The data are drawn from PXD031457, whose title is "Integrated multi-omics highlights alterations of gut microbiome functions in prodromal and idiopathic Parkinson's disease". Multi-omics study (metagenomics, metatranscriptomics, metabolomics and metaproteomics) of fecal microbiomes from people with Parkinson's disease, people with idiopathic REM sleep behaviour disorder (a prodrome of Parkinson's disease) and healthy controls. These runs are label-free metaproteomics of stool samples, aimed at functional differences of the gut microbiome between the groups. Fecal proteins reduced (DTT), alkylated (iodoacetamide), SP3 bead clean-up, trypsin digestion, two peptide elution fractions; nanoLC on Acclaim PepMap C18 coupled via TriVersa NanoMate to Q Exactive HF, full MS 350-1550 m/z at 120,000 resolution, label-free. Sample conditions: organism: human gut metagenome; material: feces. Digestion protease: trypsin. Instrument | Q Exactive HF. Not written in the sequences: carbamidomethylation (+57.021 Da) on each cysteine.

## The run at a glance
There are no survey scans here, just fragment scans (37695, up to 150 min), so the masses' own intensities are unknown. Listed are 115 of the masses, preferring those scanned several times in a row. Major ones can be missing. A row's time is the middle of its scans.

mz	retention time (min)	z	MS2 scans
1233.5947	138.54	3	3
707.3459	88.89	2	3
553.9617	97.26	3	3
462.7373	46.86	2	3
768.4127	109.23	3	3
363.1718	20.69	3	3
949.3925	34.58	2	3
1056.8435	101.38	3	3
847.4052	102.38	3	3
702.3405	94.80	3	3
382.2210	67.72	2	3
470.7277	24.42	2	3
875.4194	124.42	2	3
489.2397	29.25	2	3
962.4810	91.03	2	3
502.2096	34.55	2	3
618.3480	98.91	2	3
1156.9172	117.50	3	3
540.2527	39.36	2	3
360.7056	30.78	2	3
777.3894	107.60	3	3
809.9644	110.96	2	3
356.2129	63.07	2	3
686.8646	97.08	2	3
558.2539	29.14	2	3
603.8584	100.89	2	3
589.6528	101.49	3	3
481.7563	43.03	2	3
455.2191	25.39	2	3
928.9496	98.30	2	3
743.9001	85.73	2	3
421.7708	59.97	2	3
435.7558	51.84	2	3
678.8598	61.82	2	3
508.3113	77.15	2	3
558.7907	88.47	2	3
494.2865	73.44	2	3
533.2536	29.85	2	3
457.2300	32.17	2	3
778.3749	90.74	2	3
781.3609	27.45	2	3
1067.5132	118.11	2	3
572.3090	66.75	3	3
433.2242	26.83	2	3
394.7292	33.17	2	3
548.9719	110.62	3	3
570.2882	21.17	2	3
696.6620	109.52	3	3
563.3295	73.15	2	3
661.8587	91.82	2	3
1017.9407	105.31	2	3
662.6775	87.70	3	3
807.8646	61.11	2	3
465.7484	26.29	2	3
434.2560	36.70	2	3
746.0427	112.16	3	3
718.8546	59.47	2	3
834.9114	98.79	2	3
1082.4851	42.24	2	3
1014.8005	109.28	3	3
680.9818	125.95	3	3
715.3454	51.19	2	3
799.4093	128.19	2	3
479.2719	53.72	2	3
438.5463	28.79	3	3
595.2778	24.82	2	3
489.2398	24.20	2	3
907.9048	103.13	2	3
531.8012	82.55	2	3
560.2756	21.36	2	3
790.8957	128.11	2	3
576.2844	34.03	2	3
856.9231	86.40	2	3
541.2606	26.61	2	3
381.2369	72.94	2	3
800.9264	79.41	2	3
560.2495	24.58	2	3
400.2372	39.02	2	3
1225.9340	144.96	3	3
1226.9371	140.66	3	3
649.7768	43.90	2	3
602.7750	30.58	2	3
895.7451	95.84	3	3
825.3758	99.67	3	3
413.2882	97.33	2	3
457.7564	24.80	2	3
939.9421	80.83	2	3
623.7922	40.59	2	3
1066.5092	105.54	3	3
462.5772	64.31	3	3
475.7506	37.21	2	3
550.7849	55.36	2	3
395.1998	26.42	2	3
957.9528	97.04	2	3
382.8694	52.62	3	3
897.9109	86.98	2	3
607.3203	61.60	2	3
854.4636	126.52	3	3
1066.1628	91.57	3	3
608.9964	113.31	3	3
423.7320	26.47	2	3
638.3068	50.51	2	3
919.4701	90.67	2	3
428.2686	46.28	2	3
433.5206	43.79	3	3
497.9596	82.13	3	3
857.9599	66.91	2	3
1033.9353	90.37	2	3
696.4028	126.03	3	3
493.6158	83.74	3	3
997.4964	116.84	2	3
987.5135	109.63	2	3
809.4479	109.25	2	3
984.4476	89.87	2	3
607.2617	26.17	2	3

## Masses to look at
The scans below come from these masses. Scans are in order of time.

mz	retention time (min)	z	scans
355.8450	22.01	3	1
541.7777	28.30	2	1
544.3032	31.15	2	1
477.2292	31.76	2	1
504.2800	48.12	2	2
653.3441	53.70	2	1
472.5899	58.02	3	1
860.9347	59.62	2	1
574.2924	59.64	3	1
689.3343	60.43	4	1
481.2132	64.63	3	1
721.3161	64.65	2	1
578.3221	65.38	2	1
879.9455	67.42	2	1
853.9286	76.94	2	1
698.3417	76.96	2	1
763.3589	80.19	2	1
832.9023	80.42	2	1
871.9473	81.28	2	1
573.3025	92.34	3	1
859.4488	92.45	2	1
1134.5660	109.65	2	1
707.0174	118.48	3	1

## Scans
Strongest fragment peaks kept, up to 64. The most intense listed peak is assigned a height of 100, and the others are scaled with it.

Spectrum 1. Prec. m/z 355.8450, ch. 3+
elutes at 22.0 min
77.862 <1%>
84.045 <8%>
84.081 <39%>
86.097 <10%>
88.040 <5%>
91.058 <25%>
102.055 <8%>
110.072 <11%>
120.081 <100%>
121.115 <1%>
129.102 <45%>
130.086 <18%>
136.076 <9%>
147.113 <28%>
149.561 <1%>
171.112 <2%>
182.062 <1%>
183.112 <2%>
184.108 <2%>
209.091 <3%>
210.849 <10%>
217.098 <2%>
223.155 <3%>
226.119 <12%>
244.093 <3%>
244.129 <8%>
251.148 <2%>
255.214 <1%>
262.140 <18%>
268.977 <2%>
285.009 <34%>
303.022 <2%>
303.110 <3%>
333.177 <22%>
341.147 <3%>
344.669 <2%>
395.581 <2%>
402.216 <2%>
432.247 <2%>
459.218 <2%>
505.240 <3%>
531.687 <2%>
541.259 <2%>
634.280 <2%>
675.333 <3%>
Potential peptides:
#1 FDKNEVADK | 0.99
Ion assignments: y1 147.113 | y2 262.140 | y3 333.177 | y4 432.247 | y6 675.333 | y7^2+ 402.216 | b4 505.240 | b5 634.280 | y1-18 129.102 | y1-17 130.086 | y2-18 244.129 | internal VA 171.112 | internal NE 244.093 | immonium E-18 84.045 | immonium K-17 84.081 | immonium D 88.040 | immonium E 102.055 | immonium F 120.081

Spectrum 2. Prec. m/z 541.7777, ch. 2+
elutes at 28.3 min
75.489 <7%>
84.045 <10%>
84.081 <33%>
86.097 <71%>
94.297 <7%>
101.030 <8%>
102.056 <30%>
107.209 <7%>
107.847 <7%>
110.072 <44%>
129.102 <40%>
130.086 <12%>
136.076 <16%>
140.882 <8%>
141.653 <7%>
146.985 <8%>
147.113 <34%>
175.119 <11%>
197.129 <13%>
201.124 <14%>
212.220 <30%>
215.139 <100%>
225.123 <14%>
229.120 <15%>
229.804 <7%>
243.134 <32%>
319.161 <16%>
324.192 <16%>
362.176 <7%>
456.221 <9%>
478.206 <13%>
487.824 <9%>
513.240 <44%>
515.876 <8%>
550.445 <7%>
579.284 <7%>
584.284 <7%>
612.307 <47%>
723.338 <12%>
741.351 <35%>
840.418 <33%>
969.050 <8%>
Potential peptides:
#1 ELVEVGHGDK | 0.99
Ion assignments: y1 147.113 | y3 319.161 | y4 456.221 | y5 513.240 | y6 612.307 | y7 741.351 | y8 840.418 | b2 243.134 | y1-18 129.102 | y1-17 130.086 | y7-18 723.338 | y7-18^2+ 362.176 | b2-18 225.123 | b3-18 324.192 | a1 102.056 | a2 215.139 | internal VE-28 201.124 | internal VE 229.120 | immonium E-18 84.045 | immonium K-17 84.081 | immonium L/I 86.097 | immonium H 110.072

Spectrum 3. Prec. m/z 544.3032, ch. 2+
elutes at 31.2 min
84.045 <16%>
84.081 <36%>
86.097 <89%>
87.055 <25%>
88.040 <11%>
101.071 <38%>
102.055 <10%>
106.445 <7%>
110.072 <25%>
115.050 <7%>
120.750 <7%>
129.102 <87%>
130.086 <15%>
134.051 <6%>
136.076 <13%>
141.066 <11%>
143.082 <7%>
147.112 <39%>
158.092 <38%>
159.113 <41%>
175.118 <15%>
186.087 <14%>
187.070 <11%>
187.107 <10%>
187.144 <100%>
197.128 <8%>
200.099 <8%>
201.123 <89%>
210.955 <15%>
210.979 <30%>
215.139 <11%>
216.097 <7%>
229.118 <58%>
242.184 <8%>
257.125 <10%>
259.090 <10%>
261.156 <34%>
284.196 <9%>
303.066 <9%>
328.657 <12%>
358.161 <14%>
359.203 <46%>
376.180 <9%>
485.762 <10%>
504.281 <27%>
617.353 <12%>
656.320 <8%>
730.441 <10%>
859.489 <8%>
Potential peptides:
#1 VEELLKDNK | 0.98
Ion assignments: y1 147.112 | y2 261.156 | y3 376.180 | y4 504.281 | y5 617.353 | y6 730.441 | y7 859.489 | b2 229.118 | b3 358.161 | y1-18 129.102 | y1-17 130.086 | y8-18^2+ 485.762 | a2 201.123 | immonium E-18 84.045 | immonium K-17 84.081 | immonium L/I 86.097 | immonium N 87.055 | immonium D 88.040 | immonium E 102.055

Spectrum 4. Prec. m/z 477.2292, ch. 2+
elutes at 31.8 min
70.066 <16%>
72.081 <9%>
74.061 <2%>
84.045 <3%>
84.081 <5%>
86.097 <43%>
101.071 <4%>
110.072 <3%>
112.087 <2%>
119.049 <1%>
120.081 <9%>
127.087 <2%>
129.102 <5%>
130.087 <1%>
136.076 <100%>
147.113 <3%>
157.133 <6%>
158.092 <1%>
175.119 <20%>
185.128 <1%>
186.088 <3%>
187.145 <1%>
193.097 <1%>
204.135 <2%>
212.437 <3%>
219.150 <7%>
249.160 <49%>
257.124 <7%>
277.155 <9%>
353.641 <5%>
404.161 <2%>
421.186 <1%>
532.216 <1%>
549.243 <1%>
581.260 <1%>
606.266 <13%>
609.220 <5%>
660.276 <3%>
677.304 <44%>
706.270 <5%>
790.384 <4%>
Potential peptides:
#1 YLAGQMDR | 0.99
Ion assignments: y1 175.119 | y3 421.186 | y4 549.243 | y5 606.266 | y6 677.304 | y7 790.384 | b2 277.155 | y1-17 158.092 | y3-17 404.161 | y4-17 532.216 | y6-17 660.276 | a2 249.160 | internal LA-28 157.133 | internal LA 185.128 | internal GQ 186.088 | internal AGQ 257.124 | immonium Q-17 84.045 | immonium L/I 86.097 | immonium Q 101.071 | immonium R-17 112.087 | immonium Y 136.076

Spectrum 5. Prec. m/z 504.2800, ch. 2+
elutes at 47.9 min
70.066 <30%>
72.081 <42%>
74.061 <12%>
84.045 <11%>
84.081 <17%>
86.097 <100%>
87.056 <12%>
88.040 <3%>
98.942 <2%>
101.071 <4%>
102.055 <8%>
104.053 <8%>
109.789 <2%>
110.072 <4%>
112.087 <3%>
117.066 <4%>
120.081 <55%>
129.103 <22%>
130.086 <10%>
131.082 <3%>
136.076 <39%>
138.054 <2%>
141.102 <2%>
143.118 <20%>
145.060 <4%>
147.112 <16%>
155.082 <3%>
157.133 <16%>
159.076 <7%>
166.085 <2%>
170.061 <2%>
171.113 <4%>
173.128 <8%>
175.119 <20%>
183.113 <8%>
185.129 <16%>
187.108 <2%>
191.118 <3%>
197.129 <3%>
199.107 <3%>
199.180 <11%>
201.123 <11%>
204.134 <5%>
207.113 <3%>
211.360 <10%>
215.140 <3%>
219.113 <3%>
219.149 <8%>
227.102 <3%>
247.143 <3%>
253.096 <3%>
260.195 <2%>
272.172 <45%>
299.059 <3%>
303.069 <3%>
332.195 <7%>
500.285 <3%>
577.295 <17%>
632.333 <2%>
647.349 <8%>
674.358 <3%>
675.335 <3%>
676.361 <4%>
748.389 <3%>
Potential peptides:
#1 LAFVGSTGAGK | 0.50
#2 IAFVGSTGAGK | 0.50
Ion assignments (best match): y1 147.112 | y2 204.134 | y7 577.295 | b2 185.129 | b3 332.195 | b7 676.361 | y1-18 129.103 | y1-17 130.086 | y2-17 187.108 | a2 157.133 | internal GS-28 117.066 | internal TG-28 131.082 | internal GS 145.060 | internal TG 159.076 | internal AF-28 191.118 | internal AF 219.113 | internal FV-28 219.149 | internal FV 247.143 | immonium V 72.081 | immonium T 74.061 | immonium K-17 84.081 | immonium L/I 86.097 | immonium F 120.081

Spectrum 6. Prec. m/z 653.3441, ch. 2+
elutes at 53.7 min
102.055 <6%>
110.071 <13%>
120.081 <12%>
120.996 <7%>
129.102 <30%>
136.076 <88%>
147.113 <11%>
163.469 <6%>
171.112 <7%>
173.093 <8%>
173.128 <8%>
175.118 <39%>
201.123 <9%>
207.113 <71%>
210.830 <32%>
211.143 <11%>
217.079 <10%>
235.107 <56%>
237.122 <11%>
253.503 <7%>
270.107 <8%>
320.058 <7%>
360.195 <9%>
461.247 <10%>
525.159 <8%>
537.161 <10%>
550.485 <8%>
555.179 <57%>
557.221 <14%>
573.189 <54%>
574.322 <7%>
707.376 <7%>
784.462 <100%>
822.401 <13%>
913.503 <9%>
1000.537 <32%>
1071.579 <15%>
Potential peptides:
#1 YAASEPLITGQR | 0.99
Ion assignments: y1 175.118 | y3 360.195 | y4 461.247 | y5 574.322 | y7 784.462 | y8 913.503 | y9 1000.537 | y10 1071.579 | b2 235.107 | a2 207.113 | internal PL 211.143 | internal SE 217.079 | immonium E 102.055 | immonium Y 136.076

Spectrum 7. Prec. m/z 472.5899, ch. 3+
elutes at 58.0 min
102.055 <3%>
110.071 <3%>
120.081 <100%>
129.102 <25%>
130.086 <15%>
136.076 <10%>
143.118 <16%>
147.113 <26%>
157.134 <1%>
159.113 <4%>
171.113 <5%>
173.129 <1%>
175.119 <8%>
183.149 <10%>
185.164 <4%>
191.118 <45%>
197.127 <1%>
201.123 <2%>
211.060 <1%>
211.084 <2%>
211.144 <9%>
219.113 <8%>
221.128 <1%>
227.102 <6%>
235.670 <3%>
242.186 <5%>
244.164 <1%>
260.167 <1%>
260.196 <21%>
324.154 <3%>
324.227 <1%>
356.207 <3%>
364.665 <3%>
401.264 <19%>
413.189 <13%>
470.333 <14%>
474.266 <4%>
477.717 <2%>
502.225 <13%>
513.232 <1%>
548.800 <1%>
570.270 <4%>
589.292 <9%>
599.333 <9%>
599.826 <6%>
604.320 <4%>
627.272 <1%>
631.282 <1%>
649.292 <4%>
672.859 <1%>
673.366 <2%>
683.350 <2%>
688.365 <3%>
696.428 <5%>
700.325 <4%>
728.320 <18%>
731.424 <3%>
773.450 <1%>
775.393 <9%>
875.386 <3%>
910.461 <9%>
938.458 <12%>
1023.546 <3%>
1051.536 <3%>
Potential peptides:
#1 AFTERDPEPIIK | 0.99
Ion assignments: y1 147.113 | y2 260.196 | y4 470.333 | y4^2+ 235.670 | y6 696.428 | y9^2+ 548.800 | y11^2+ 672.859 | b2 219.113 | y1-18 129.102 | y1-17 130.086 | y2-18 242.186 | b9-18^2+ 513.232 | b10-17^2+ 570.270 | a2 191.118 | internal PI-28 183.149 | internal PI 211.144 | internal PE 227.102 | internal PEP 324.154 | internal PII 324.227 | internal TERD 502.225 | immonium E 102.055 | immonium F 120.081 | y11^2+ isotope 673.366

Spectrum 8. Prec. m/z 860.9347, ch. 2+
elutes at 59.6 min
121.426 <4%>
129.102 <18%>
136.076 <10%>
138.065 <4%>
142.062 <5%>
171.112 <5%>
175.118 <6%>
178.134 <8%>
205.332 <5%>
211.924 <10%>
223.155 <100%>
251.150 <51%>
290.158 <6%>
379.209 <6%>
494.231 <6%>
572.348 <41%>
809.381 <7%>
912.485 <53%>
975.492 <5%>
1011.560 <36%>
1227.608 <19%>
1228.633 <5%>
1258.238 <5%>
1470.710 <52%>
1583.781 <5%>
Potential peptides:
#1 HLGADTDVPAGD(me)IGVGGR | 0.20
#2 HIGADTDVPAGDIGVGGR(me) | 0.10
#3 another sequence or form | 0.70
Ion assignments (best match): y1 175.118 | y10 912.485 | y11 1011.560 | y13 1227.608 | y16 1470.710 | y17 1583.781 | b2 251.150 | b4 379.209 | b5 494.231 | b8 809.381 | b3-18 290.158 | a2 223.155 | internal LG 171.112

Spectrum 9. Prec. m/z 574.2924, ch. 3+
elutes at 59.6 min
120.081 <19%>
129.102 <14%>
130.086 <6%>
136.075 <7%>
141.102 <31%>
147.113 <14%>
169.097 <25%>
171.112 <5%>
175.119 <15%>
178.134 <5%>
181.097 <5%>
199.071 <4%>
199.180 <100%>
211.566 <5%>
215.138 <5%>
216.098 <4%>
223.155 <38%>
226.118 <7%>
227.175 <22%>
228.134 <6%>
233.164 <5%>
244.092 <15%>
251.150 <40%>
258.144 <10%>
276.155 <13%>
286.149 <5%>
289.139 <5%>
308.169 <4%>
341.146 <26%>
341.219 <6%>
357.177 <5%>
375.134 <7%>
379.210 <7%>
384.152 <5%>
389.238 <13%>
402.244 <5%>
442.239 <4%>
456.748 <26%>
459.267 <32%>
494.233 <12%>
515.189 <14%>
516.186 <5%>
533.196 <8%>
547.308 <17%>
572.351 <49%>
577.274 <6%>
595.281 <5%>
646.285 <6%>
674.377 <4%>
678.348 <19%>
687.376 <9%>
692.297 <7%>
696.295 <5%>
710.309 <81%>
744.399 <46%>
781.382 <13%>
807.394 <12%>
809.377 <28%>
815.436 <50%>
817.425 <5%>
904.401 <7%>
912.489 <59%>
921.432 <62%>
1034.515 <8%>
Potential peptides:
#1 HIGADTDVPAGDIGVGGR(me) | 0.45
#2 HLGADTDVPAGDIGVGGR(me) | 0.20
#3 another sequence or form | 0.35
Ion assignments (best match): y4 402.244 | y5 459.267 | y6 572.351 | y7 687.376 | y8 744.399 | y9 815.436 | y10 912.489 | y10^2+ 456.748 | b2 251.150 | b3 308.169 | b4 379.210 | b5 494.233 | b6 595.281 | b7 710.309 | b8 809.377 | y3-17 286.149 | y5-17 442.239 | b6-18 577.274 | b6-18^2+ 289.139 | b7-18 692.297 | a2 223.155 | a8 781.382 | internal PA-28 141.102 | internal PA 169.097 | internal IG 171.112 | internal PAG 226.118 | internal GAD 244.092 | internal PAGD 341.146 | internal IGAD 357.177

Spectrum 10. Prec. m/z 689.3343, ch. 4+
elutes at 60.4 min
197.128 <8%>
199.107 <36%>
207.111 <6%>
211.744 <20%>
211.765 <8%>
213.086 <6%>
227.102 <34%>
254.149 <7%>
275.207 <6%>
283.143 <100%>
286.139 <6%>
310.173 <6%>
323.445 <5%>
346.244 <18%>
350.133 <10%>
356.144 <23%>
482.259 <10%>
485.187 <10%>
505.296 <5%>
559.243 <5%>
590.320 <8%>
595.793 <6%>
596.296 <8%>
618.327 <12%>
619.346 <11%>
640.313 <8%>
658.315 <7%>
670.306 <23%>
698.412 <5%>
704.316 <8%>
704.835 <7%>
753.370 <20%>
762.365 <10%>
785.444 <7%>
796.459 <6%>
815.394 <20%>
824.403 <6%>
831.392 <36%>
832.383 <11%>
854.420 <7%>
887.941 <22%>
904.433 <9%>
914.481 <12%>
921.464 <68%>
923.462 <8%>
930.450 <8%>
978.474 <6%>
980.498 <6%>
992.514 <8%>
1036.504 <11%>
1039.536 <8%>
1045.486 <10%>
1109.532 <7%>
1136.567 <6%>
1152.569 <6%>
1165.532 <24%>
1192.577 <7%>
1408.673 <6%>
Potential peptides:
#1 FYPEEEGKPVGIDKEDPAYEDAKK | 0.99
Ion assignments: y2 275.207 | y3 346.244 | y5 590.320 | y6 753.370 | y7 824.403 | y8 921.464 | y9 1036.504 | y10 1165.532 | y12 1408.673 | y12^2+ 704.835 | y16^2+ 887.941 | y18^2+ 980.498 | y20^2+ 1109.532 | y22^3+ 815.394 | y8-17 904.433 | a2 283.143 | internal PV 197.128 | internal PE-28 199.107 | internal DP 213.086 | internal PE 227.102 | internal PVG 254.149 | internal GID 286.139 | internal PEE 356.144 | internal PVGID 482.259 | internal PEEE 485.187 | internal PEEEGK 670.306

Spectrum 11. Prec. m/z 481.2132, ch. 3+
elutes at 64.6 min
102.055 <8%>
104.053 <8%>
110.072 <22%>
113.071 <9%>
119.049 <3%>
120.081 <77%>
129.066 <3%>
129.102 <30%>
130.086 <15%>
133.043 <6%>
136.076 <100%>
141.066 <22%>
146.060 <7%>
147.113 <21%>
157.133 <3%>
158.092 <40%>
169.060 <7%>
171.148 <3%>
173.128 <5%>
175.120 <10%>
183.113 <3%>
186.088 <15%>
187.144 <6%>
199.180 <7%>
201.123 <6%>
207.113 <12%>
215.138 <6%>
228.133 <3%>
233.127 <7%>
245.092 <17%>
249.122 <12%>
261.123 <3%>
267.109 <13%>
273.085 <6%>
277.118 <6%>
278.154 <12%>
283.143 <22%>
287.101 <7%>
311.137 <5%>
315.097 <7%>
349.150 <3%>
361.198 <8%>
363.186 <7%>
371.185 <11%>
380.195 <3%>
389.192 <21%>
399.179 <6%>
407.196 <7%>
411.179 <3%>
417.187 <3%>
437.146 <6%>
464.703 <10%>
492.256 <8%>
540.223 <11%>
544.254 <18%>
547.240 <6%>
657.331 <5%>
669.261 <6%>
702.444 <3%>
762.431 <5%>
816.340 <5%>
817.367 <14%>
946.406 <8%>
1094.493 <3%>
Potential peptides:
#1 NAYFECIHEMK | 0.99
Ion assignments: y1 147.113 | y2 278.154 | y3 407.196 | y4 544.254 | y5 657.331 | y6 817.367 | y7 946.406 | y8^2+ 547.240 | b2 186.088 | b3 349.150 | y1-18 129.102 | y1-17 130.086 | y2-17 261.123 | y7-18^2+ 464.703 | b2-17 169.060 | a2 158.092 | internal FE-28 249.122 | internal HE 267.109 | internal FE 277.118 | internal YF-28 283.143 | internal YF 311.137 | internal IHE 380.195 | internal CIH 411.179 | internal FEC 437.146 | internal ECIH 540.223 | immonium E 102.055 | immonium M 104.053 | immonium H 110.072 | immonium F 120.081 | immonium C(cam) 133.043 | immonium Y 136.076

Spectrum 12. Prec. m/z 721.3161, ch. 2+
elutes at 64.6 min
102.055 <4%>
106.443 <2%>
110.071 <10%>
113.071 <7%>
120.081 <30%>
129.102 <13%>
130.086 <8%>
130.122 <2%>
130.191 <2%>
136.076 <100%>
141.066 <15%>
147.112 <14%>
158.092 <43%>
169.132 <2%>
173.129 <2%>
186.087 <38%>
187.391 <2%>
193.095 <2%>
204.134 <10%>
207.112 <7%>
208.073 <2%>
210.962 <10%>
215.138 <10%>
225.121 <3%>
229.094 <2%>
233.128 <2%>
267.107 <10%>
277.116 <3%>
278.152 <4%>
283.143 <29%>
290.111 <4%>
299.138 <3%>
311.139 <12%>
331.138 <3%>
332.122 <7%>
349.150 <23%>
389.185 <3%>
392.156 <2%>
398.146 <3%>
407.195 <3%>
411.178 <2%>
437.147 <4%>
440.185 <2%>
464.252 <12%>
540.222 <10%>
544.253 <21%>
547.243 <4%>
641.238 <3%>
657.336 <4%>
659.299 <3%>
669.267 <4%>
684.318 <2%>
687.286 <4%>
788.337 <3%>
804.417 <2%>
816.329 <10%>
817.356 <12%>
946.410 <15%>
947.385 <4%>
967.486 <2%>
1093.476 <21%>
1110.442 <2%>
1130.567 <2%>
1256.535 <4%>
Same neutral mass as scan 11, in a different charge state and at about the same time. Shared peaks include that scan's b3, y1, y2, y3, y4, y5, y7 and y8^2+.
Potential peptides:
#1 NAYFECIHEMK | 0.99
Ion assignments: y1 147.112 | y2 278.152 | y3 407.195 | y4 544.253 | y5 657.336 | y7 946.410 | y8 1093.476 | y8^2+ 547.243 | y9 1256.535 | b2 186.087 | b3 349.150 | y1-18 129.102 | y1-17 130.086 | y3-18 389.185 | b3-18 331.138 | b3-17 332.122 | a2 158.092 | internal HE 267.107 | internal FE 277.116 | internal YF-28 283.143 | internal YF 311.139 | internal HEM 398.146 | internal CIH 411.178 | internal FEC 437.147 | internal ECIH 540.222 | immonium E 102.055 | immonium H 110.071 | immonium F 120.081 | immonium Y 136.076

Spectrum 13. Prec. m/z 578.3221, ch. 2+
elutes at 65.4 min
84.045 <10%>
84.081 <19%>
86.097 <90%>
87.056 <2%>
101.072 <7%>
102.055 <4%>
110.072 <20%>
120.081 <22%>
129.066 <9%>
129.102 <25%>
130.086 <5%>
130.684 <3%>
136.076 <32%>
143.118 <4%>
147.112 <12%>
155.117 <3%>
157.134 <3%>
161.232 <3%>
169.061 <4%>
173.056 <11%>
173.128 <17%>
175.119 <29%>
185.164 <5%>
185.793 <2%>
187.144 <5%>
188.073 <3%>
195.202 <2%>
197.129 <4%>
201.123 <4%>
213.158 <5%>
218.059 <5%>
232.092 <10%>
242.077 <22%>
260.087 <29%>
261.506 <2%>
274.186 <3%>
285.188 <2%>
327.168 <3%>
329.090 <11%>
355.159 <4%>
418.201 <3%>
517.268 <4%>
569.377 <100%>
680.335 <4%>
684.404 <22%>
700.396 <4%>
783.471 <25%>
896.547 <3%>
Potential peptides:
#1 DGSIVDPVVVR | 0.99
Ion assignments: y1 175.119 | y2 274.186 | y5 569.377 | y6 684.404 | y7 783.471 | y8 896.547 | b2 173.056 | b3 260.087 | b3-18 242.077 | b4-18 355.159 | a3 232.092 | internal SI-28 173.128 | internal IV-28 185.164 | internal PV 197.129 | internal SI 201.123 | internal IV 213.158 | immonium L/I 86.097

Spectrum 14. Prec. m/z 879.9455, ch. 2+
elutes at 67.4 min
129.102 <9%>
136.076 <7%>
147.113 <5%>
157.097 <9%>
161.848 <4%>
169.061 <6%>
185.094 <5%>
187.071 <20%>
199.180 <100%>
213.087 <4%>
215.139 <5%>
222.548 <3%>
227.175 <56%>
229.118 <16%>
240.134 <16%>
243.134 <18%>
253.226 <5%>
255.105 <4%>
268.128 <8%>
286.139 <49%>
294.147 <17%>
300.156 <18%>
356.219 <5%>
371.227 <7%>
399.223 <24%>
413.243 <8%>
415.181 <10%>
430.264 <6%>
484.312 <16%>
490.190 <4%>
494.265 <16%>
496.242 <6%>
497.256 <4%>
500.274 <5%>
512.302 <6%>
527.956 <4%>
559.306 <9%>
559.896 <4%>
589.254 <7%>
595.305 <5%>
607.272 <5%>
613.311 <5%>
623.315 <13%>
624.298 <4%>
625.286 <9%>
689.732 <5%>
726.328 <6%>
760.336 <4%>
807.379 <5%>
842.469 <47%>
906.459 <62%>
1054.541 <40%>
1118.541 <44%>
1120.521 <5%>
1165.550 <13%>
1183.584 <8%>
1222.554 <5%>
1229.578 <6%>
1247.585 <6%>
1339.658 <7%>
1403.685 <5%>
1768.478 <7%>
Potential peptides:
#1 LIEGVEPDPSVETVM(ox)K | 0.99
Ion assignments: y1 147.113 | y2 294.147 | y4 494.265 | y5 623.315 | y8 906.459 | y10 1118.541 | y11 1247.585 | y11^2+ 624.298 | y13 1403.685 | b2 227.175 | b3 356.219 | b4 413.243 | b5 512.302 | y1-18 129.102 | y4-64 430.264 | y5-64 559.306 | y10-64 1054.541 | y11-64 1183.584 | y11-18 1229.578 | a2 199.180 | a5 484.312 | internal GV 157.097 | internal EG-18 169.061 | internal PS 185.094 | internal EG 187.071 | internal PD 213.087 | internal IE-28 215.139 | internal VE 229.118 | internal IE 243.134 | internal EGV-18 268.128 | internal EGV 286.139 | internal IEG 300.156 | internal IEGV 399.223 | internal EGVE 415.181 | internal PDPSV 496.242 | internal PDPSVE 625.286

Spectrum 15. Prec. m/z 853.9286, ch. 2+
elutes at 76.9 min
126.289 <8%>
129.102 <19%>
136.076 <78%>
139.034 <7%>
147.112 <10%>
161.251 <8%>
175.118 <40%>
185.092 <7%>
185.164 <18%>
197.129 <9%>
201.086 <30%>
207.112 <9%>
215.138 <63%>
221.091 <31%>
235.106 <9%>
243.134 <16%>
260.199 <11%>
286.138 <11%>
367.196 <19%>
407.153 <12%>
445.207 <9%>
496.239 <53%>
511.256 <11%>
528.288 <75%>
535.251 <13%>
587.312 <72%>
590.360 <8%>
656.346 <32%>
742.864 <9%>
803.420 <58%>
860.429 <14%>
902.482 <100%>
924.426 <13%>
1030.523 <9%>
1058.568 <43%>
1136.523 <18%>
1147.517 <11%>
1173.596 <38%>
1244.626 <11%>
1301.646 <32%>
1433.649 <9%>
Potential peptides:
#1 EIYGADGVVFQPAANR | 0.99
Ion assignments: y1 175.118 | y5 528.288 | y6 656.346 | y7 803.420 | y8 902.482 | y10 1058.568 | y11 1173.596 | y12 1244.626 | y13 1301.646 | b2 243.134 | y5-17 511.256 | b4-18 445.207 | a2 215.138 | internal YG 221.091 | internal YGAD 407.153 | immonium Y 136.076

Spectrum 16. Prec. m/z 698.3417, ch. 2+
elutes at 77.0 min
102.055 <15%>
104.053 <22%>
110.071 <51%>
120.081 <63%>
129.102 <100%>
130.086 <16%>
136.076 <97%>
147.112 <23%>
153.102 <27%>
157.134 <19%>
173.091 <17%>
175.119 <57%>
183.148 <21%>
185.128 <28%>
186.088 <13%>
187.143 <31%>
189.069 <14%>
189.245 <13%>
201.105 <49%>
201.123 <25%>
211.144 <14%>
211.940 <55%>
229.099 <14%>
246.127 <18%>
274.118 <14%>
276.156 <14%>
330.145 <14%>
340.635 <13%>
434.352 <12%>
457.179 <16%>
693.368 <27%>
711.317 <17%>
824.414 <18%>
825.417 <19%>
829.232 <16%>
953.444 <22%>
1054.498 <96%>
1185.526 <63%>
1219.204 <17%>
Potential peptides: not identified

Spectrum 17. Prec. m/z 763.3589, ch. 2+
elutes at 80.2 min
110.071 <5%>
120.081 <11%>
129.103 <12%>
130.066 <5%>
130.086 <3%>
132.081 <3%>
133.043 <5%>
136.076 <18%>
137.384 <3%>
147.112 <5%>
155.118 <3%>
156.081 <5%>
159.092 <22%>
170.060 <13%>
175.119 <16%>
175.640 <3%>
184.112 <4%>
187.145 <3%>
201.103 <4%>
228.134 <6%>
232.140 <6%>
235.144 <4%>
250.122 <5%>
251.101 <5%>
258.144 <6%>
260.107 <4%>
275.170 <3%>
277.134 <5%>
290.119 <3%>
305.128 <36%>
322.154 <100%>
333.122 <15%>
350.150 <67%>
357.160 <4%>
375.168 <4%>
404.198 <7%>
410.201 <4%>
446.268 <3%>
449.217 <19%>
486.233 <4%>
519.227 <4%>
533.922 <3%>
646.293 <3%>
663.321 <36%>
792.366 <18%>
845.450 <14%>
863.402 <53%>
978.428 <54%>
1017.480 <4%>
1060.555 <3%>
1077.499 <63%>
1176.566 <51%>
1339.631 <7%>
Potential peptides: unknown

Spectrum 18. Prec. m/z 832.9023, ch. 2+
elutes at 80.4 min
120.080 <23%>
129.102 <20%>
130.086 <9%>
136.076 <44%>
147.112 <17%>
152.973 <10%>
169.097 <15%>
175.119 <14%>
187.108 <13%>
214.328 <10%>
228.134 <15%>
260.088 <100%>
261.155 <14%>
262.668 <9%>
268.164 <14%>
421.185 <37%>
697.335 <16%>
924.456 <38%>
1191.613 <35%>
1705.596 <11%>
Potential peptides:
#1 SGDVDPAVVQYICNK | 0.99
Ion assignments: y1 147.112 | y2 261.155 | y3 421.185 | y5 697.335 | y7 924.456 | y10 1191.613 | b3 260.088 | y1-18 129.102 | y1-17 130.086 | internal PA 169.097 | internal VQ 228.134 | internal PAV 268.164 | immonium Y 136.076

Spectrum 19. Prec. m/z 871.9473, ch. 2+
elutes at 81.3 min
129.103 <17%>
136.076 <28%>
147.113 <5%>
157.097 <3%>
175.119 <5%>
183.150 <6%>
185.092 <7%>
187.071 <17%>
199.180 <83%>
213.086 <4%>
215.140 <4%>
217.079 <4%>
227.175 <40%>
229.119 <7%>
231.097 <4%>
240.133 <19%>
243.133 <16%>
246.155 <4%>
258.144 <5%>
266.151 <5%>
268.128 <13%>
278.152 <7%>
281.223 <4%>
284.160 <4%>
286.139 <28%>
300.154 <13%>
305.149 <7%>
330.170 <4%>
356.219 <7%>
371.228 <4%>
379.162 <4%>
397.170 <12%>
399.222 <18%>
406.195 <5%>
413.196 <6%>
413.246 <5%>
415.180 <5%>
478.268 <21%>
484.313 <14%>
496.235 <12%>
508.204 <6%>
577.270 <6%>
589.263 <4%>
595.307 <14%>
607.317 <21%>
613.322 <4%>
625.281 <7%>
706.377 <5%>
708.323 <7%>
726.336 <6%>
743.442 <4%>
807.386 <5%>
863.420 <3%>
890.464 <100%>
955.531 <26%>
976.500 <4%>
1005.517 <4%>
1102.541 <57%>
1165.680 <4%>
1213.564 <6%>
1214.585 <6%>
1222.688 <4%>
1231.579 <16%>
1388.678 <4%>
Compared with scan 14, the neutral mass is about 16.00 Da lighter. Recurring here: that scan's b2, b3, b4 and y1. Shifted by that mass: scan 14's y2 to 278.152, y4 to 478.268, y5 to 607.317, y8 to 890.464, y10 to 1102.541.
Potential peptides:
#1 LIEGVEPDPSVETVMK | 0.99
Ion assignments: y1 147.113 | y2 278.152 | y4 478.268 | y5 607.317 | y6 706.377 | y8 890.464 | y10 1102.541 | y11 1231.579 | b2 227.175 | b3 356.219 | b4 413.246 | y1-18 129.103 | y11-18 1213.564 | a2 199.180 | parent-17^2+ 863.420 | internal GV 157.097 | internal PS 185.092 | internal EG 187.071 | internal PD 213.086 | internal IE-28 215.140 | internal VE 229.119 | internal ET 231.097 | internal IE 243.133 | internal PSV-18 266.151 | internal EGV-18 268.128 | internal PSV 284.160 | internal EGV 286.139 | internal IEG 300.154 | internal PDPS 397.170 | internal IEGV 399.222 | internal EGVE 415.180 | internal PDPSV 496.235 | internal PSVETV 613.322 | internal PDPSVE 625.281

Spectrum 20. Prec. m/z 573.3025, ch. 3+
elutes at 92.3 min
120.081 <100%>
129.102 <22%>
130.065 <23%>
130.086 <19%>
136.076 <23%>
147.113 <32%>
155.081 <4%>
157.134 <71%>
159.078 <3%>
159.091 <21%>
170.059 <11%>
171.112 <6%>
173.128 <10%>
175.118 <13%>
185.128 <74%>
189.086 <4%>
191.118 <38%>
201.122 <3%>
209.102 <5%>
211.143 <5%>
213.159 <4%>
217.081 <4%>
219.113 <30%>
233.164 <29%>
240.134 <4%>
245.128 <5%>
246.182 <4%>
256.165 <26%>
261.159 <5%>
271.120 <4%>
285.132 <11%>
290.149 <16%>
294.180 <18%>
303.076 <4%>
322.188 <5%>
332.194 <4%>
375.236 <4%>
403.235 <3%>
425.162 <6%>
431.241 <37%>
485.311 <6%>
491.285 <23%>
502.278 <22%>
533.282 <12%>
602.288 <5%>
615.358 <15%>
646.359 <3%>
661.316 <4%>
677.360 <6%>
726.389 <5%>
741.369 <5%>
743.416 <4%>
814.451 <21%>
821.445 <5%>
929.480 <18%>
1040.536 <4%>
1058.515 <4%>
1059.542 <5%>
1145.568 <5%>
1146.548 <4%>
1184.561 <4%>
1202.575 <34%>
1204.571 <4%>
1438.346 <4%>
Potential peptides:
#1 LAAFLGSEDAQLAHFK | 0.99
Ion assignments: y1 147.113 | y2 294.180 | y3 431.241 | y4 502.278 | y5 615.358 | y6 743.416 | y7 814.451 | y8 929.480 | y9 1058.515 | y10 1145.568 | y11 1202.575 | b2 185.128 | b3 256.165 | b4 403.235 | y1-18 129.102 | y1-17 130.086 | y6-17 726.389 | y11-18 1184.561 | a2 157.134 | a4 375.236 | internal LG 171.112 | internal SE-28 189.086 | internal AF-28 191.118 | internal AH 209.102 | internal SE 217.081 | internal AF 219.113 | internal FL-28 233.164 | internal FL 261.159 | internal HF 285.132 | internal AAF 290.149 | internal LAH 322.188 | internal AFL 332.194 | immonium F 120.081

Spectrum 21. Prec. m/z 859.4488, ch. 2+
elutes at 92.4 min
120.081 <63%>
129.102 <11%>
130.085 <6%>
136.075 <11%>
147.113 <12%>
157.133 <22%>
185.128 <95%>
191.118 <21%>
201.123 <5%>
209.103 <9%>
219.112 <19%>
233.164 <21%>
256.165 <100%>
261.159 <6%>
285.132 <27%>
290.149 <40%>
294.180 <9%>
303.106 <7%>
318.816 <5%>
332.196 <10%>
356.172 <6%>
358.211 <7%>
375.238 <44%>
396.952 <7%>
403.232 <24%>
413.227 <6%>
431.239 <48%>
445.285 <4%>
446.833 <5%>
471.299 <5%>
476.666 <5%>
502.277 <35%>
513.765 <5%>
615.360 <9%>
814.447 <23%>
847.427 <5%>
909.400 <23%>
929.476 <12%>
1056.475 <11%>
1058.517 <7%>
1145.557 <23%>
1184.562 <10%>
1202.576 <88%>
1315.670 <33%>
Same neutral mass as scan 20, at another charge and at about the same time. Recurring here: that scan's y3, y4, y5, y7, y8, y9, y10 and y11.
Potential peptides:
#1 LAAFLGSEDAQLAHFK | 0.99
Ion assignments: y1 147.113 | y2 294.180 | y3 431.239 | y4 502.277 | y5 615.360 | y7 814.447 | y8 929.476 | y9 1058.517 | y10 1145.557 | y11 1202.576 | y12 1315.670 | b2 185.128 | b3 256.165 | b4 403.232 | y1-18 129.102 | y1-17 130.085 | y3-18 413.227 | y11-18 1184.562 | a2 157.133 | a4 375.238 | internal AF-28 191.118 | internal AH 209.103 | internal AF 219.112 | internal FL-28 233.164 | internal FL 261.159 | internal HF 285.132 | internal AAF 290.149 | internal AFL 332.196 | internal AHF 356.172 | immonium F 120.081

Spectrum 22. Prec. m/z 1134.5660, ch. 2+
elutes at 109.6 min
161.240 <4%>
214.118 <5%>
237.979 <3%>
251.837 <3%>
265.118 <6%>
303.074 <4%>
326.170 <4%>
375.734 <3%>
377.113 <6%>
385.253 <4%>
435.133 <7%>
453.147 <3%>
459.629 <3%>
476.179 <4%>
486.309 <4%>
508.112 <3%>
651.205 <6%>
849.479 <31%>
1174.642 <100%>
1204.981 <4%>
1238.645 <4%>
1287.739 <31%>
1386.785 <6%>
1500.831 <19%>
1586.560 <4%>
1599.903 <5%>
Potential peptides:
#1 EYCTDVNVIPIDSIYTPIR | 0.99
Ion assignments: y3 385.253 | y4 486.309 | y7 849.479 | y10 1174.642 | y11 1287.739 | y12 1386.785 | y13 1500.831 | y14 1599.903 | b3 453.147 | b3-18 435.133 | b5-18 651.205 | a2 265.118 | internal VN 214.118 | internal PID 326.170 | internal CTD 377.113 | internal CTDV 476.179

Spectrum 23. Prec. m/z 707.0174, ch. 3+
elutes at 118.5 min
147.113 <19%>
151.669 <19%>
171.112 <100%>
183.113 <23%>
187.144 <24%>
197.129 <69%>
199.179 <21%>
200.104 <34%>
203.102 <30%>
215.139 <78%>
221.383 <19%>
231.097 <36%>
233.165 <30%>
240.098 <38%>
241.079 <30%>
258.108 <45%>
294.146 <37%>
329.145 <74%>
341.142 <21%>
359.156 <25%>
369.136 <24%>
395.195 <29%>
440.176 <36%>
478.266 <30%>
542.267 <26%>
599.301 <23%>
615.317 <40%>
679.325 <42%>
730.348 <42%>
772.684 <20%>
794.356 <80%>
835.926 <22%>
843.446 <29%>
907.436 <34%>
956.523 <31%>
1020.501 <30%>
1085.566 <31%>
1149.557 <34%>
Potential peptides:
#1 GILTEQEAQELIDHFTM(ox)K | 0.99
Ion assignments: y1 147.113 | y2 294.146 | y3 395.195 | y4 542.267 | y5 679.325 | y6 794.356 | y7 907.436 | y8 1020.501 | y9 1149.557 | b2 171.112 | y4-64 478.266 | y8-64 956.523 | y9-64 1085.566 | y12-18^2+ 730.348 | internal QEA 329.145 | internal TEQ 359.156

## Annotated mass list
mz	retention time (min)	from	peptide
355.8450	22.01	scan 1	FDKNEVADK
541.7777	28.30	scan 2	ELVEVGHGDK
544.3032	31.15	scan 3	VEELLKDNK
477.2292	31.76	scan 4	YLAGQMDR
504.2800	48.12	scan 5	LAFVGSTGAGK (I or L uncertain)
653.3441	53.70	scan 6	YAASEPLITGQR
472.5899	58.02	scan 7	AFTERDPEPIIK
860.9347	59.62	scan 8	HLGADTDVPAGD(me)IGVGGR (only a guess)
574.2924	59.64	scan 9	HIGADTDVPAGDIGVGGR(me) (only a guess)
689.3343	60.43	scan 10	FYPEEEGKPVGIDKEDPAYEDAKK
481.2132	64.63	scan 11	NAYFECIHEMK
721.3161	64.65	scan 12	NAYFECIHEMK
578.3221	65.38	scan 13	DGSIVDPVVVR
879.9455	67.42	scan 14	LIEGVEPDPSVETVM(ox)K
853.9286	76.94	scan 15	EIYGADGVVFQPAANR
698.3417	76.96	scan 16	unassigned
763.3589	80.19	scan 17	unassigned
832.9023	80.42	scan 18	SGDVDPAVVQYICNK
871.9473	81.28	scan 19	LIEGVEPDPSVETVMK
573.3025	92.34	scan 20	LAAFLGSEDAQLAHFK
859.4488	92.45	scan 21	LAAFLGSEDAQLAHFK
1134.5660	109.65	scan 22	EYCTDVNVIPIDSIYTPIR
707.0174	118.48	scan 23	GILTEQEAQELIDHFTM(ox)K